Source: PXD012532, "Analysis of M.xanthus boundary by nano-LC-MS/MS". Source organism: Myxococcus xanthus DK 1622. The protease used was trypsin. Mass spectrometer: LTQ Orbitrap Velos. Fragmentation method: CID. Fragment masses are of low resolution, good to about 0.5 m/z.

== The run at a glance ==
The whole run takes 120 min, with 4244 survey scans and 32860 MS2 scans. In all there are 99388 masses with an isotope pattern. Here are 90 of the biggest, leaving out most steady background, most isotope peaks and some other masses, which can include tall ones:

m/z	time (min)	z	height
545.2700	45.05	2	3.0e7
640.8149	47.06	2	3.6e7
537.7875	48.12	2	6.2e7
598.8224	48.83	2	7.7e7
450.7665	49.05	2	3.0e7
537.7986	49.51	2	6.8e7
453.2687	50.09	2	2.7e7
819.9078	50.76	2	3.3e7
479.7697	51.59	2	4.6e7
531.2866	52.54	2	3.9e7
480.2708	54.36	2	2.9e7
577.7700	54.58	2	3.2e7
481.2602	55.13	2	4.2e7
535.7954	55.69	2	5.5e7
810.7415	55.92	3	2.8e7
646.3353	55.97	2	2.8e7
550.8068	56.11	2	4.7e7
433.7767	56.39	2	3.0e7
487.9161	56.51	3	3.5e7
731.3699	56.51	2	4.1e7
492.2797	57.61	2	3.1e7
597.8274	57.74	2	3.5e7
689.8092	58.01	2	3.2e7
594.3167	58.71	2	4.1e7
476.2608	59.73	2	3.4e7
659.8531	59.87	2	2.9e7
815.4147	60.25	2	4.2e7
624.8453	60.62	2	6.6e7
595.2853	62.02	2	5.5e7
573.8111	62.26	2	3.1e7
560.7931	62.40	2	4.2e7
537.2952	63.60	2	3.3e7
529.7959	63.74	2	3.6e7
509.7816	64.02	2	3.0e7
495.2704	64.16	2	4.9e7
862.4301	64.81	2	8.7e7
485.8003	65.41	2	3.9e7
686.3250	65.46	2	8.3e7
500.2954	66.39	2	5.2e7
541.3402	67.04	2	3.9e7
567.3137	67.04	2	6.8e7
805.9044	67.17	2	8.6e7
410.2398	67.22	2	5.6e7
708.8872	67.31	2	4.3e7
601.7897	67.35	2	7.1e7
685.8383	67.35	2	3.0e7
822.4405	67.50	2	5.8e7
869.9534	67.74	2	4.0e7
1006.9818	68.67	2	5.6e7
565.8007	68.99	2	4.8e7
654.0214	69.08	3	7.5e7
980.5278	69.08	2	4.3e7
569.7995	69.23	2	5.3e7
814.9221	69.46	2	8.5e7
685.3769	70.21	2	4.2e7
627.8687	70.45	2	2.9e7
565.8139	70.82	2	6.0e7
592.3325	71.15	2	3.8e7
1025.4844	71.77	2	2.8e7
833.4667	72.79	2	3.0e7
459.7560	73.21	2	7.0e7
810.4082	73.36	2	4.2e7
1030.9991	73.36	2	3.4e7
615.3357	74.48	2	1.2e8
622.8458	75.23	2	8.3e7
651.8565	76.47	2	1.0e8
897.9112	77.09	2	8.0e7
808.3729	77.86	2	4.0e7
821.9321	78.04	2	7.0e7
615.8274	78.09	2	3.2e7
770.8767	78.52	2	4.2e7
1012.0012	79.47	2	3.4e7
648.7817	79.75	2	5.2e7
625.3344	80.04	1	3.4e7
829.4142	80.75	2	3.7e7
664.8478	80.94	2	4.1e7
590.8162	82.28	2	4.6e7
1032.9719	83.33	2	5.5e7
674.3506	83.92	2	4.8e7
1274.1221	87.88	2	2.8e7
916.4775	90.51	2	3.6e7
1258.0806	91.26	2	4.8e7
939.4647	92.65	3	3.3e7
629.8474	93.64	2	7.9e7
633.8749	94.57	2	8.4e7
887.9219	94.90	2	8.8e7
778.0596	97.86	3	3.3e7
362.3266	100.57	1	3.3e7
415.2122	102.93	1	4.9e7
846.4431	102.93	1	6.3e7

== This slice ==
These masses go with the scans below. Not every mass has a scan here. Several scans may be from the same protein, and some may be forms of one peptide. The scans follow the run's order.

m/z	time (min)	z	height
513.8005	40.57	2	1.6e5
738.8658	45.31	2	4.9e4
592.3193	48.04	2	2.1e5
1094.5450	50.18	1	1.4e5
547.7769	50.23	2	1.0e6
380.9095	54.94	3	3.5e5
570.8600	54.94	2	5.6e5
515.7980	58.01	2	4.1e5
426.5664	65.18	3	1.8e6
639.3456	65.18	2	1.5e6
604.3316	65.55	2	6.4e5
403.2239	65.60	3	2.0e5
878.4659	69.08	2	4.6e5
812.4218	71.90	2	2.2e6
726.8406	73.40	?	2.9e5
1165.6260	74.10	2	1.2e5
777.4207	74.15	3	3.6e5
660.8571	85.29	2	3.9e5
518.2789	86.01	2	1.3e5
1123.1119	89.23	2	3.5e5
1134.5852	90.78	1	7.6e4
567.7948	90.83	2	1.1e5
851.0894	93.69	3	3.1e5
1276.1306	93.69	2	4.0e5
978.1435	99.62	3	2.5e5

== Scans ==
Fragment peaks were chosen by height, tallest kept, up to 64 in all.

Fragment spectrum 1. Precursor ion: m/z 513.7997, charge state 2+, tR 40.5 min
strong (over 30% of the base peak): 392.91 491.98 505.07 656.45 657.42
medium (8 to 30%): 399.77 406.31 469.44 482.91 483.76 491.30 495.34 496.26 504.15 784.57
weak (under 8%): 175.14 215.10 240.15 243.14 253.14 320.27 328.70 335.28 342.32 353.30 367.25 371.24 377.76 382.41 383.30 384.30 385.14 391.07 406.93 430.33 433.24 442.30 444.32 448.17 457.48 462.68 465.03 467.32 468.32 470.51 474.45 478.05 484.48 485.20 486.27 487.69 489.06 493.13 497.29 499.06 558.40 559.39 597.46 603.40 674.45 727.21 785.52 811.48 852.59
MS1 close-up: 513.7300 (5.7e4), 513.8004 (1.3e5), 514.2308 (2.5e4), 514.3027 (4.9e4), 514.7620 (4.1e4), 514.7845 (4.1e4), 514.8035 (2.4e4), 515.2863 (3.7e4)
ID: LEKPEAIAR
Confidence in the match: very strong
Protein: Pyruvate kinase (pyk, Q1CYU9)
Annotation: 656.45 = y6 | 505.07 = precursor-H2O(2+) | 392.91 = y7(2+) | 657.42 = y6+i | 784.57 = y7 | 243.14 = b2 | 785.52 = y7+i | 468.32 = b4 | 430.33 = y4 | 215.10 = a2 | 371.24 = b3 | 353.30 = b3-H2O | 175.14 = y1 | 597.46 = b5 | 852.59 = b8

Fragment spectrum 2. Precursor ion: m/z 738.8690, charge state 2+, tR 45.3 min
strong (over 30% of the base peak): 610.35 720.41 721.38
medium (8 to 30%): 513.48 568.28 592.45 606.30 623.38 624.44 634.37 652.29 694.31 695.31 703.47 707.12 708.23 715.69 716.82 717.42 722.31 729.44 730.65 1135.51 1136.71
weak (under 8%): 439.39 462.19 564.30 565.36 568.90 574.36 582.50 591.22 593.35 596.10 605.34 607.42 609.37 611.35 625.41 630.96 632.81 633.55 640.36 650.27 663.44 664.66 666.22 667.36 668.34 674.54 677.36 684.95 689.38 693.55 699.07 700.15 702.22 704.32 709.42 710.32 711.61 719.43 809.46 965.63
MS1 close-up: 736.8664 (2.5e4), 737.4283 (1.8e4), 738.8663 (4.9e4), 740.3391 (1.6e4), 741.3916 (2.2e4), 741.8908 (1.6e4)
ID: VLEPTQDTEAM(+15.99)VK
Confidence in the match: very strong
Protein: Pyruvate kinase (pyk, Q1CYU9)
Annotation: 568.28 = y10(2+) | 1135.51 = y10 | 694.31 = y6 | 809.46 = y7 | 677.36 = y6-NH3 | 439.39 = b4 | 650.27 = b6-H2O

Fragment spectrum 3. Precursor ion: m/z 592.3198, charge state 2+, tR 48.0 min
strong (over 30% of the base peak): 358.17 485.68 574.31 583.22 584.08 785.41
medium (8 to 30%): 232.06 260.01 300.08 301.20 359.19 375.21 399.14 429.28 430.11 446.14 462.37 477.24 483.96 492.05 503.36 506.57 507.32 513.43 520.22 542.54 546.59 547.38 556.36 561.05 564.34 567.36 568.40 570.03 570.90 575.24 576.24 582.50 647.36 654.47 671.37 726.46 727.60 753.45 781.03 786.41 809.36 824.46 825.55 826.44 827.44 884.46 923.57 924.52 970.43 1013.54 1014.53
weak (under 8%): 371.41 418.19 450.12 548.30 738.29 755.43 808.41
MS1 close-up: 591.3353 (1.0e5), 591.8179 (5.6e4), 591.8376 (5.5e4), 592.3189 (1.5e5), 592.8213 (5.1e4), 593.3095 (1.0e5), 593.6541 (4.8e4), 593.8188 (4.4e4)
ID: VAEVNELAGPGK
Confidence in the match: very strong
Protein: DNA topoisomerase (ATP-hydrolyzing) (MXAN_2485, Q1D9G9)
Annotation: 583.22 = precursor-H2O(2+) | 785.41 = y8 | 358.17 = y4 | 429.28 = y5 | 884.46 = y9 | 1013.54 = y10 | 826.44 = b8 | 671.37 = y7 | 786.41 = y8+i | 300.08 = b3 | 399.14 = b4 | 301.20 = y3 | 1014.53 = y10+i | 809.36 = b8-NH3 | 371.41 = a4 | 738.29 = b7-NH3 | 755.43 = b7 | 808.41 = b8-H2O

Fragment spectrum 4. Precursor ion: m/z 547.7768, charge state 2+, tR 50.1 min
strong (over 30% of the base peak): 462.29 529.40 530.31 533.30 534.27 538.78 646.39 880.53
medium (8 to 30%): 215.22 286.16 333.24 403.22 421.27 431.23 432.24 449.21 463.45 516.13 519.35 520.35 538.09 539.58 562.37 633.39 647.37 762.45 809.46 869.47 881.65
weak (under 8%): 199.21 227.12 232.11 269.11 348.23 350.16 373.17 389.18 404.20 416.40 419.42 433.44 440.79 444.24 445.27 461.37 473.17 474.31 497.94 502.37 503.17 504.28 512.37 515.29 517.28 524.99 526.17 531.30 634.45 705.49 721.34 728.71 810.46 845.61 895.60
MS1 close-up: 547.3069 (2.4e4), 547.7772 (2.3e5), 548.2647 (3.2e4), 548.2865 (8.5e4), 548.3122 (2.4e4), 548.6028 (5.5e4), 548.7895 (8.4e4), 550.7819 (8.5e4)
ID: VDAYLAETGR
Confidence in the match: very strong
Protein: PQQ enzyme repeat domain protein (MXAN_3768, Q1D5X3)
Annotation: 533.30 = y5 | 646.39 = y6 | 462.29 = y4 | 538.78 = precursor-H2O(2+) | 534.27 = y5+i | 880.53 = y8 | 449.21 = b4 | 421.27 = a4 | 633.39 = b6 | 809.46 = y7 | 562.37 = b5 | 286.16 = b3 | 647.37 = y6+i | 333.24 = y3 | 215.22 = b2 | 762.45 = b7 | 881.65 = y8+i | 431.23 = b4-H2O | 445.27 = y4-NH3 | 440.79 = y8(2+) | 810.46 = y7+i | 444.24 = y4-H2O | 634.45 = b6+i | 515.29 = y5-H2O | 232.11 = y2

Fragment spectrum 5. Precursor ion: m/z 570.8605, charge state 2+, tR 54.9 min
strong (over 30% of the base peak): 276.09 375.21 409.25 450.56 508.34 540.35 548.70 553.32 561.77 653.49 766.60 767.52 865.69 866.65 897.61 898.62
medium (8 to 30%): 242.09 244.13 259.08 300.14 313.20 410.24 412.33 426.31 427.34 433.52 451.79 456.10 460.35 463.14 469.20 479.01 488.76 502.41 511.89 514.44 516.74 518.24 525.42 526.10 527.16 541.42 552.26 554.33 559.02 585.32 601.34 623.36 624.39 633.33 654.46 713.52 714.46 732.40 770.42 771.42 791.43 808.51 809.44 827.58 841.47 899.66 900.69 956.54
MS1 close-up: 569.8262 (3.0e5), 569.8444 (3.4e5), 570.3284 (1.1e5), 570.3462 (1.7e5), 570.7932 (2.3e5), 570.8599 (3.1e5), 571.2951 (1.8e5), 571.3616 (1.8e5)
ID: FQVILKPAPK
Confidence in the match: very strong
Protein: Glycine--tRNA ligase alpha subunit (glyQ, Q1D7S0)
Annotation: 865.69 = y8 | 766.60 = y7 | 276.09 = b2 | 561.77 = precursor-H2O(2+) | 653.49 = y6 | 375.21 = b3 | 897.61 = b8 | 866.65 = y8+i | 767.52 = y7+i | 540.35 = y5 | 412.33 = y4 | 433.52 = y8(2+) | 654.46 = y6+i | 259.08 = b2-NH3 | 244.13 = y2 | 541.42 = y5+i | 601.34 = b5 | 808.51 = b7-H2O | 460.35 = a4

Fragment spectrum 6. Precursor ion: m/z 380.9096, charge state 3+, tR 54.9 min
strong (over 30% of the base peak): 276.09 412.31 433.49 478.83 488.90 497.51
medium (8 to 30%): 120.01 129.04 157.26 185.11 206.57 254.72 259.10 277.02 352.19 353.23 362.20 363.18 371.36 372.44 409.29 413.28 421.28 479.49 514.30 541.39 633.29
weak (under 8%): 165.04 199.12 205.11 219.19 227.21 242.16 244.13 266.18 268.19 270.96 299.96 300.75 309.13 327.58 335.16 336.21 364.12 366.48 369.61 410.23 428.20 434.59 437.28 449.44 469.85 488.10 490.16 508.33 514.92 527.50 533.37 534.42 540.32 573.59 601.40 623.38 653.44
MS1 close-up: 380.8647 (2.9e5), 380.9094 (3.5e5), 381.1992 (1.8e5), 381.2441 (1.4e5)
The same neutral mass as scan 5, in a different charge state and at about the same time. The peaks in common include that scan's b2, b5, y2, y4, y5, y6 and y8(2+).
ID: FQVILKPAPK
Confidence in the match: very strong
Protein: Glycine--tRNA ligase alpha subunit (glyQ, Q1D7S0)
Annotation: 433.49 = y8(2+) | 412.31 = y4 | 276.09 = b2 | 497.51 = y9(2+) | 120.01 = imm F | 129.04 = y1-H2O | 259.10 = b2-NH3 | 413.28 = y4+i | 601.40 = b5 | 244.13 = y2 | 653.44 = y6 | 540.32 = y5

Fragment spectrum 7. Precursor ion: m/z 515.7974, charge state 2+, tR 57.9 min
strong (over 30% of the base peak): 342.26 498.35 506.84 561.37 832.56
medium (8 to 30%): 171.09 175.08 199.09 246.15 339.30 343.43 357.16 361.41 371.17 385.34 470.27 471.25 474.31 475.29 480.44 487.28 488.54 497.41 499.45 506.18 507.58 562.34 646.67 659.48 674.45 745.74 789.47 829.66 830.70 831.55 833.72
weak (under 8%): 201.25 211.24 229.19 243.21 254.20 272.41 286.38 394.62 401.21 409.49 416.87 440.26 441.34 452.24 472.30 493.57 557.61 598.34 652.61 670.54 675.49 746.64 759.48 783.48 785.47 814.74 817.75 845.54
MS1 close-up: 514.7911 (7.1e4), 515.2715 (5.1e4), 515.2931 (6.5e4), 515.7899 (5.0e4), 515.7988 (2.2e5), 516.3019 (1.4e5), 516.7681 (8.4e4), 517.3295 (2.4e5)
ID: VVSALSLDAR
Confidence in the match: very strong
Protein: DNA topoisomerase (ATP-hydrolyzing) (MXAN_2485, Q1D9G9)
Annotation: 832.56 = y8 | 506.84 = precursor-H2O(2+) | 561.37 = y5 | 470.27 = b5 | 674.45 = y6 | 199.09 = b2 | 833.72 = y8+i | 171.09 = a2 | 474.31 = y4 | 357.16 = b4 | 361.41 = y3 | 339.30 = b4-H2O | 246.15 = y2 | 562.34 = y5+i | 471.25 = b5+i | 175.08 = y1 | 675.49 = y6+i | 229.19 = y2-NH3 | 286.38 = b3 | 785.47 = b8 | 416.87 = y8(2+) | 452.24 = b5-H2O | 670.54 = b7

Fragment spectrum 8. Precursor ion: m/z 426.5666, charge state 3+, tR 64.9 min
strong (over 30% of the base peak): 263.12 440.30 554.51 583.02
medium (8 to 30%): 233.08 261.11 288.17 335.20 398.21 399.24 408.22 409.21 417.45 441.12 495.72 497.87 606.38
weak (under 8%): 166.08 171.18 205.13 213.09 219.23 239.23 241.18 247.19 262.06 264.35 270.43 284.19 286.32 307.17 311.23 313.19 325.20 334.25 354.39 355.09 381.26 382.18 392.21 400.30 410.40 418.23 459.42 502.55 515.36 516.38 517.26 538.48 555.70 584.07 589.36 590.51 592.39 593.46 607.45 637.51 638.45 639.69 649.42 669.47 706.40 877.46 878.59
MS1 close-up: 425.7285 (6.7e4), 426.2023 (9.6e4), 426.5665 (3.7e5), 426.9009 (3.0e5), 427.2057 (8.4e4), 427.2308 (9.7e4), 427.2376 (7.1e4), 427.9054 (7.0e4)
ID: IGIDPLEHDIR
Confidence in the match: very strong
Protein: Glycine--tRNA ligase alpha subunit (glyQ, Q1D7S0)
Annotation: 583.02 = y10(2+) | 554.51 = y9(2+) | 440.30 = y7(2+) | 288.17 = y2 | 399.24 = b4 | 497.87 = y8(2+) | 495.72 = b9(2+) | 335.20 = y5(2+) | 171.18 = b2 | 669.47 = y5 | 400.30 = b4+i | 381.26 = b4-H2O | 284.19 = b3

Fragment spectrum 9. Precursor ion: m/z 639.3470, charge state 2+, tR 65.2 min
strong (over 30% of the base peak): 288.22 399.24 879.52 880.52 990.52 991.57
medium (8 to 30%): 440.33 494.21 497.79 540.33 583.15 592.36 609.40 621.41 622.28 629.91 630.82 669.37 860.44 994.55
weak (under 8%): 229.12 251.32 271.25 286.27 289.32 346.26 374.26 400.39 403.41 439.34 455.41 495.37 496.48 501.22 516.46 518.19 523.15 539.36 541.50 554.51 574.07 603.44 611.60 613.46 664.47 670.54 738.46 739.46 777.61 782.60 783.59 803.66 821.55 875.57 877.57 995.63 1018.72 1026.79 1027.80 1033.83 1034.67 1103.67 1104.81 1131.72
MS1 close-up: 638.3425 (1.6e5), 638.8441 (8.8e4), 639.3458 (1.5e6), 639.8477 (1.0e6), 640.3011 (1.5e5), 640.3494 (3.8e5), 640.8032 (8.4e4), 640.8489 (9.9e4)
The same neutral mass as scan 8, at another charge and at about the same time. Recurring here: scan 8's b4, y2, y5, y7(2+), y8(2+) and y10(2+).
ID: IGIDPLEHDIR
Confidence in the match: very strong
Protein: Glycine--tRNA ligase alpha subunit (glyQ, Q1D7S0)
Annotation: 879.52 = y7 | 990.52 = b9 | 288.22 = y2 | 991.57 = b9+i | 880.52 = y7+i | 399.24 = b4 | 540.33 = y4 | 583.15 = y10(2+) | 440.33 = y7(2+) | 497.79 = y8(2+) | 994.55 = y8 | 669.37 = y5 | 592.36 = b6-NH3 | 609.40 = b6 | 541.50 = y4+i | 995.63 = y8+i | 875.57 = b8 | 738.46 = b7 | 1103.67 = b10 | 400.39 = b4+i | 670.54 = y5+i | 1104.81 = b10+i | 739.46 = b7+i | 403.41 = y3 | 271.25 = y2-NH3

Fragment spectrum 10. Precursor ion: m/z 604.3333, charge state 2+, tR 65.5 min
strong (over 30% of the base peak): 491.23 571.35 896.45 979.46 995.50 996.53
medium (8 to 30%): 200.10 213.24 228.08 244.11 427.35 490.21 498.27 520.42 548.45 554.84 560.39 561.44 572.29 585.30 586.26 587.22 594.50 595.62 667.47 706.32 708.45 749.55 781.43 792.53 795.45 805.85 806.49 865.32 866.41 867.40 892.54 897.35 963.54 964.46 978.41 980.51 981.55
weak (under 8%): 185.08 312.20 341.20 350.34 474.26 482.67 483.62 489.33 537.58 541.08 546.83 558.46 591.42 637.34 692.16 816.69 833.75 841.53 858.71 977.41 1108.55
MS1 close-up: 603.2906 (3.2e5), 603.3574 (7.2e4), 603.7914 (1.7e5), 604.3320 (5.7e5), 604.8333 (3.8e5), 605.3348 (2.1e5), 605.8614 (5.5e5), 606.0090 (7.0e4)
ID: LLWSHPLGER
Confidence in the match: strong
Protein: PQQ enzyme repeat domain protein (MXAN_3768, Q1D5X3)
Annotation: 491.23 = y8(2+) | 571.35 = y5 | 963.54 = y8-H2O | 795.45 = y7 | 595.62 = precursor-H2O(2+) | 964.46 = y8-H2O+i | 572.29 = y5+i | 708.45 = y6 | 474.26 = y4 | 637.34 = b5

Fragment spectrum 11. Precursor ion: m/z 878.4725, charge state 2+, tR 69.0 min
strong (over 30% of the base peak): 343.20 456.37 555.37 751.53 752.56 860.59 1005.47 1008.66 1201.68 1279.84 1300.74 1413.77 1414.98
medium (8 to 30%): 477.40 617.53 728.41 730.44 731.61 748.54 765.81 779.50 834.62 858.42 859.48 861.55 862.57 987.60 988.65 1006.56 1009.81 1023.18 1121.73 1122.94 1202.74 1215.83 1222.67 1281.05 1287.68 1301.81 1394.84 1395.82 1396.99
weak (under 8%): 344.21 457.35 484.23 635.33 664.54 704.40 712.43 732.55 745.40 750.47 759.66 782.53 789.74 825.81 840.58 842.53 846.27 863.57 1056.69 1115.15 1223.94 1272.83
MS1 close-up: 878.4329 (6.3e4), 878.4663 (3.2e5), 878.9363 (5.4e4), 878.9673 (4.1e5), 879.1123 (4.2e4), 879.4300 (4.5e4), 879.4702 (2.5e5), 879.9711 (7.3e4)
ID: PTYDGTLQEPVVIPAR
Confidence in the match: very strong
Protein: DNA topoisomerase (ATP-hydrolyzing) (MXAN_2485, Q1D9G9)
Annotation: 751.53 = y7 | 1008.66 = y9 | 343.20 = y3 | 1413.77 = b13 | 456.37 = y4 | 1005.47 = b9 | 1300.74 = b12 | 752.56 = y7+i | 1279.84 = y12 | 1201.68 = b11 | 555.37 = y5 | 1121.73 = y10 | 477.40 = b4 | 1009.81 = y9+i | 858.42 = b8-H2O | 730.44 = b7-H2O | 987.60 = b9-H2O | 1395.82 = b13-H2O | 1301.81 = b12+i | 779.50 = y14(2+) | 748.54 = b7 | 1202.74 = b11+i | 988.65 = b9-H2O+i | 1006.56 = b9+i | 731.61 = b7-H2O+i | 1394.84 = y13 | 1396.99 = b13-H2O+i | 1222.67 = y11 | 457.35 = y4+i | 635.33 = b6

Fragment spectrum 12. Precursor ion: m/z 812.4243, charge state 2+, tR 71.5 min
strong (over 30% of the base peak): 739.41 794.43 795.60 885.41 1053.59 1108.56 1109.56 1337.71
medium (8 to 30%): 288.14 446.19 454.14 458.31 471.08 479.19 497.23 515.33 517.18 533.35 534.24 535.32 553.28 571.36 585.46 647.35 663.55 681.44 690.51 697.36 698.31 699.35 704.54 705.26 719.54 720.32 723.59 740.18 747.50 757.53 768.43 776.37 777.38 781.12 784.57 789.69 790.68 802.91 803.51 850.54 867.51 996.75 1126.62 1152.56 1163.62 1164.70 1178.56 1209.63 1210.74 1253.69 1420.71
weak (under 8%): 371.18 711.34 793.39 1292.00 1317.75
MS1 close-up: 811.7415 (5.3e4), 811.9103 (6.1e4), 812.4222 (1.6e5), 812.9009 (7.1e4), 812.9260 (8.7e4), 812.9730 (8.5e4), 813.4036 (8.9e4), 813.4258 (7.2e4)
ID: SPWTVGEQPPVLEGK
Confidence in the match: very strong
Protein: Glycine--tRNA ligase alpha subunit (glyQ, Q1D7S0)
Annotation: 739.41 = y7 | 1053.59 = y10 | 885.41 = b8 | 1253.69 = y12 | 867.51 = y8 | 553.28 = b5-H2O | 1152.56 = y11 | 571.36 = b5 | 446.19 = y4 | 1420.71 = b13 | 720.32 = y13(2+) | 803.51 = precursor-H2O(2+) | 454.14 = b4-H2O | 1178.56 = b11 | 371.18 = b3 | 711.34 = y13-H2O(2+)

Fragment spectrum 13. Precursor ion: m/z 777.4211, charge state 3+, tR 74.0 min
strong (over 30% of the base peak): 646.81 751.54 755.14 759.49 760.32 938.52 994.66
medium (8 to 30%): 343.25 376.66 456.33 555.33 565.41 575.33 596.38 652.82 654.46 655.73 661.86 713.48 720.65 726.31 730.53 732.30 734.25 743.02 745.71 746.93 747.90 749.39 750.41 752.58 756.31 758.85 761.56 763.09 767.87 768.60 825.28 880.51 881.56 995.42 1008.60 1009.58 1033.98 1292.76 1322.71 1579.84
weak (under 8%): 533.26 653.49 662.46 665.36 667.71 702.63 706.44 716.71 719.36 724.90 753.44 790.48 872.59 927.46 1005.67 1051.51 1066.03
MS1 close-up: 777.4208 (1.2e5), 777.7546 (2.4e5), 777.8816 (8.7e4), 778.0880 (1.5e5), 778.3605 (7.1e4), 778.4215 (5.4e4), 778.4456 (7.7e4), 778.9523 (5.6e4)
Against scan 11, this peptide measures about 574.31 Da heavier. Shared peaks include scan 11's y3, y4, y5, y7 and y9. Moved by the same mass: scan 11's b4 to 1051.51 (b9 here), b7 to 1322.71 (b12 here), b9 to 1579.84 (b14 here).
ID: TVAFRPTYDGTLQEPVVIPAR
Confidence in the match: very strong
Protein: DNA topoisomerase (ATP-hydrolyzing) (MXAN_2485, Q1D9G9)
Annotation: 751.54 = y7 | 994.66 = b18(2+) | 880.51 = y8 | 456.33 = y4 | 752.58 = y7+i | 726.31 = b13(2+) | 343.25 = y3 | 1008.60 = y9 | 575.33 = b5 | 555.33 = y5 | 1579.84 = b14 | 652.82 = b12-H2O(2+) | 1322.71 = b12 | 661.86 = b12(2+) | 1009.58 = y9+i | 881.56 = y8+i | 596.38 = b11-H2O(2+) | 654.46 = y6 | 1051.51 = b9 | 790.48 = b14(2+) | 1066.03 = y19(2+)

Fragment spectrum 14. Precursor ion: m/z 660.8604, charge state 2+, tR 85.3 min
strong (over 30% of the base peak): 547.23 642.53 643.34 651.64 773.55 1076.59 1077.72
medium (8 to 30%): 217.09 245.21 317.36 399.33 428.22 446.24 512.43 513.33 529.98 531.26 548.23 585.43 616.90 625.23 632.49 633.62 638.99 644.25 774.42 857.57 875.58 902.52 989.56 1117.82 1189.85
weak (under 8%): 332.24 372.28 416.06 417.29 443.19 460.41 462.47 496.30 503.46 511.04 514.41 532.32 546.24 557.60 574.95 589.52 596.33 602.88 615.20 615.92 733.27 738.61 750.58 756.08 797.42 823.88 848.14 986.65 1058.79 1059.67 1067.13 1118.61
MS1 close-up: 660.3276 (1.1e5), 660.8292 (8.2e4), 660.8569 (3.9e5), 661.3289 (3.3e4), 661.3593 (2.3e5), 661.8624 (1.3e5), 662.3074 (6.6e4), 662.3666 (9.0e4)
ID: MLSSELLTELGK
Confidence in the match: very strong
Protein: DNA topoisomerase (ATP-hydrolyzing) (MXAN_2485, Q1D9G9)
Annotation: 1076.59 = y10 | 643.34 = b6-H2O or y6-NH3 | 651.64 = precursor-H2O(2+) | 547.23 = y5 | 1077.72 = y10+i | 773.55 = y7 | 548.23 = b5 | 529.98 = y10-H2O(2+) | 774.42 = b7 | 989.56 = y9 | 446.24 = y4 | 245.21 = b2 | 217.09 = a2 | 902.52 = y8 | 317.36 = y3 | 531.26 = b5-NH3 | 428.22 = y4-H2O | 1189.85 = y11 | 875.58 = b8 | 332.24 = b3

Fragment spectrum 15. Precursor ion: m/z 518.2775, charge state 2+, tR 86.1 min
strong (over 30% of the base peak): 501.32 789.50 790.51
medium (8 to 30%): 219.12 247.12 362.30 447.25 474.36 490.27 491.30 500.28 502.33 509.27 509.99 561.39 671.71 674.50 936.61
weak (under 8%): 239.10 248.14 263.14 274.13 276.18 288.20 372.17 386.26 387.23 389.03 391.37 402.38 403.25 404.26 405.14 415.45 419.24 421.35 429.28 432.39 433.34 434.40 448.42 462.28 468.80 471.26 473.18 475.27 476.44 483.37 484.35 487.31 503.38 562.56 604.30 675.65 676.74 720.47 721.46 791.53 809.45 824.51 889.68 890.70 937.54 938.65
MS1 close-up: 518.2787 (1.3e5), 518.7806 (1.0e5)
ID: VFDLEWVK
Confidence in the match: weak
Other possibilities: VFDIEWVK - weak
The I/L forms fit the peaks equally well.
Protein: Glycine--tRNA ligase alpha subunit (glyQ, Q1D7S0)
Annotation (top candidate): 789.50 = y6 | 219.12 = a2 | 247.12 = b2 | 362.30 = b3 | 936.61 = y7 | 674.50 = y5 | 561.39 = y4 | 509.27 = precursor-H2O(2+) | 889.68 = b7 | 937.54 = y7+i | 890.70 = b7+i | 675.65 = y5+i | 432.39 = y3 | 562.56 = y4+i

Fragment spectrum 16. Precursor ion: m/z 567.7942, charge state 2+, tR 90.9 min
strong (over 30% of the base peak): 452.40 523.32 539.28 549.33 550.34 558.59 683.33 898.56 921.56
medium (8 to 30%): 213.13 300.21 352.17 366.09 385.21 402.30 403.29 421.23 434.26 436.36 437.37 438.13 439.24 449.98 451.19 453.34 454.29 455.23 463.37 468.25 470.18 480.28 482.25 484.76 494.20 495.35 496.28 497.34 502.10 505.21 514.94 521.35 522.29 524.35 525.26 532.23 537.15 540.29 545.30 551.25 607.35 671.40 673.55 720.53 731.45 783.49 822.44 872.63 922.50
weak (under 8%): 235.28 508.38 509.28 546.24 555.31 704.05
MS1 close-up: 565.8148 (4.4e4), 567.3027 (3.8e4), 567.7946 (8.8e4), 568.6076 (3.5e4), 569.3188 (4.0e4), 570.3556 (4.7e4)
ID: QLPLPAYDFA
Confidence in the match: very strong
Protein: Glycine--tRNA ligase alpha subunit (glyQ, Q1D7S0)
Annotation: 549.33 = b5 | 558.59 = precursor-H2O(2+) | 683.33 = y6 | 452.40 = b4 | 898.56 = b8 | 783.49 = b7 | 434.26 = b4-H2O | 352.17 = y3 | 453.34 = b4+i

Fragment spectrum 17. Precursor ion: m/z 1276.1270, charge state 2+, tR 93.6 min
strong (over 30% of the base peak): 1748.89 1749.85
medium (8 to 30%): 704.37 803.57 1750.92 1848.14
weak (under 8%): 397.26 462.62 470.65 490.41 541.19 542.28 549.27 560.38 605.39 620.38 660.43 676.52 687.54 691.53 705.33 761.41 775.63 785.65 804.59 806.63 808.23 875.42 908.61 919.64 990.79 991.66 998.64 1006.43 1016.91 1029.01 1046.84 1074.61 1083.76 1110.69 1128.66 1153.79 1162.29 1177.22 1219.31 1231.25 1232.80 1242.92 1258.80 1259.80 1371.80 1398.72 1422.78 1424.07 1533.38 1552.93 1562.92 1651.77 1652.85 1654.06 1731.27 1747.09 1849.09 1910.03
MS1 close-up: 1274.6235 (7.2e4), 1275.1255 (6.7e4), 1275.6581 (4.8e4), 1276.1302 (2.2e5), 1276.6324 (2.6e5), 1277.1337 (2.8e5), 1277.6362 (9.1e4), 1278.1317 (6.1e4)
ID: VVDGVAYVPGGDGVLYALDAASGEEK
Confidence in the match: very strong
Protein: PQQ enzyme repeat domain protein (MXAN_3768, Q1D5X3)
Annotation: 1748.89 = y18 | 1749.85 = y18+i | 803.57 = b8 | 704.37 = b7 | 1848.14 = y19 | 1849.09 = y19+i | 1398.72 = b15 | 705.33 = b7+i | 785.65 = b8-H2O | 1652.85 = y17+i | 1651.77 = y17 | 1422.78 = y14 | 1153.79 = y11 | 1177.22 = y24(2+) | 775.63 = a8 | 806.63 = y8 | 620.38 = y6 | 676.52 = a7 | 804.59 = b8+i | 541.19 = b6 | 1110.69 = y23-H2O(2+) | 549.27 = y5

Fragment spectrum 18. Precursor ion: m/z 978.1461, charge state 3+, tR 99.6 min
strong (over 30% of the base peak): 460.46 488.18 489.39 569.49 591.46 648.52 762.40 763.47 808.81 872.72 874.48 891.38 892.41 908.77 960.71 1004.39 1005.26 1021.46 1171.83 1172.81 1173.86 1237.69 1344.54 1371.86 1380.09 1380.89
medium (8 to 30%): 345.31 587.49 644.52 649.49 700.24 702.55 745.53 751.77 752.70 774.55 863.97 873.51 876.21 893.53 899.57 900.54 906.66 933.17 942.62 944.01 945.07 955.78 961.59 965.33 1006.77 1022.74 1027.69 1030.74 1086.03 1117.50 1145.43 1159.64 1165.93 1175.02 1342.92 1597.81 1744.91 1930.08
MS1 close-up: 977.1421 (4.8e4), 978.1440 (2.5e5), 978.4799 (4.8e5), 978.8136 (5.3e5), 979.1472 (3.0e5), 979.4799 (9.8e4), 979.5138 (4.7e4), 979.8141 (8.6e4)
ID: IVC(+57.02)TLGPASQSQEMLEALLENGMDVAR
Confidence in the match: very strong
Protein: Pyruvate kinase (pyk, Q1CYU9)
Annotation: 762.40 = y7 | 908.77 = b17(2+) | 1004.39 = y9 | 891.38 = y8 | 1344.54 = b25(2+) | 1171.83 = b22(2+) | 648.52 = y6 | 460.46 = y4 | 1380.09 = b26(2+) | 1173.86 = y22(2+) | 763.47 = y7+i | 1021.46 = b19(2+) | 1371.86 = b13 | 591.46 = y5 | 569.49 = b5-H2O | 808.81 = b15(2+) | 1005.26 = y9+i | 644.52 = b6 | 863.97 = b16-H2O(2+) | 1117.50 = y10 | 899.57 = b9 | 587.49 = b5 | 1145.43 = y21(2+) | 1086.03 = b20(2+) | 345.31 = y3 or a3 | 649.49 = y6+i | 745.53 = y7-NH3 | 1027.69 = b10 | 1744.91 = b16 | 965.33 = b18(2+)

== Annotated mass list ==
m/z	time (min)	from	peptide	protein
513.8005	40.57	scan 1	LEKPEAIAR	pyk
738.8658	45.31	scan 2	VLEPTQDTEAM(+15.99)VK	pyk
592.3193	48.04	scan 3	VAEVNELAGPGK	DNA topoisomerase (ATP-hydrolyzing) (Q1D9G9)
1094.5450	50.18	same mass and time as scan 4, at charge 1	VDAYLAETGR	PQQ enzyme repeat domain protein (Q1D5X3)
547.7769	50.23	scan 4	VDAYLAETGR	PQQ enzyme repeat domain protein (Q1D5X3)
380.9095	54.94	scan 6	FQVILKPAPK	glyQ
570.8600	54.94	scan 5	FQVILKPAPK	glyQ
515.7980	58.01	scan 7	VVSALSLDAR	DNA topoisomerase (ATP-hydrolyzing) (Q1D9G9)
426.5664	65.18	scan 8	IGIDPLEHDIR	glyQ
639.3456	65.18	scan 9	IGIDPLEHDIR	glyQ
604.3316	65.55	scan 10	LLWSHPLGER	PQQ enzyme repeat domain protein (Q1D5X3)
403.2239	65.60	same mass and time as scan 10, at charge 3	LLWSHPLGER	PQQ enzyme repeat domain protein (Q1D5X3)
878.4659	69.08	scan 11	PTYDGTLQEPVVIPAR	DNA topoisomerase (ATP-hydrolyzing) (Q1D9G9)
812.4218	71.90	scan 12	SPWTVGEQPPVLEGK	glyQ
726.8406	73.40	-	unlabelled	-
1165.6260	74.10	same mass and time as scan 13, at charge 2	TVAFRPTYDGTLQEPVVIPAR	DNA topoisomerase (ATP-hydrolyzing) (Q1D9G9)
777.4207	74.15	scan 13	TVAFRPTYDGTLQEPVVIPAR	DNA topoisomerase (ATP-hydrolyzing) (Q1D9G9)
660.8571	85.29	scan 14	MLSSELLTELGK	DNA topoisomerase (ATP-hydrolyzing) (Q1D9G9)
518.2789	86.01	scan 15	VFDLEWVK (I or L uncertain)	glyQ
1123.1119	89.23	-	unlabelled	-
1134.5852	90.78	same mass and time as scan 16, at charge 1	QLPLPAYDFA	glyQ
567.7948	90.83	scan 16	QLPLPAYDFA	glyQ
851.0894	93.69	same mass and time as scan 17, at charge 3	VVDGVAYVPGGDGVLYALDAASGEEK	PQQ enzyme repeat domain protein (Q1D5X3)
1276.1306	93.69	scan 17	VVDGVAYVPGGDGVLYALDAASGEEK	PQQ enzyme repeat domain protein (Q1D5X3)
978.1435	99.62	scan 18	IVC(+57.02)TLGPASQSQEMLEALLENGMDVAR	pyk

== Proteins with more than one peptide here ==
- Scans 1, 2 and 18: 3 peptides of Pyruvate kinase (pyk, Q1CYU9). These scans cover residues 6-32, 220-228 and 423-435 of its 477 residues.
- Scans 3, 7, 11, 13 and 14: 5 peptides of DNA topoisomerase (ATP-hydrolyzing) (MXAN_2485, Q1D9G9). These scans cover residues 177-188, 190-210, 643-652 and 722-733 of its 813 residues.
- Scans 4, 10 and 17: 3 peptides of PQQ enzyme repeat domain protein (MXAN_3768, Q1D5X3). These scans cover residues 114-139 and 298-317 of its 387 residues.
- Scans 5, 6, 8, 9, 12, 15 and 16: 5 peptides of Glycine--tRNA ligase alpha subunit (glyQ, Q1D7S0). These scans cover residues 77-86, 99-109, 174-181, 227-236 and 289-303 of its 330 residues.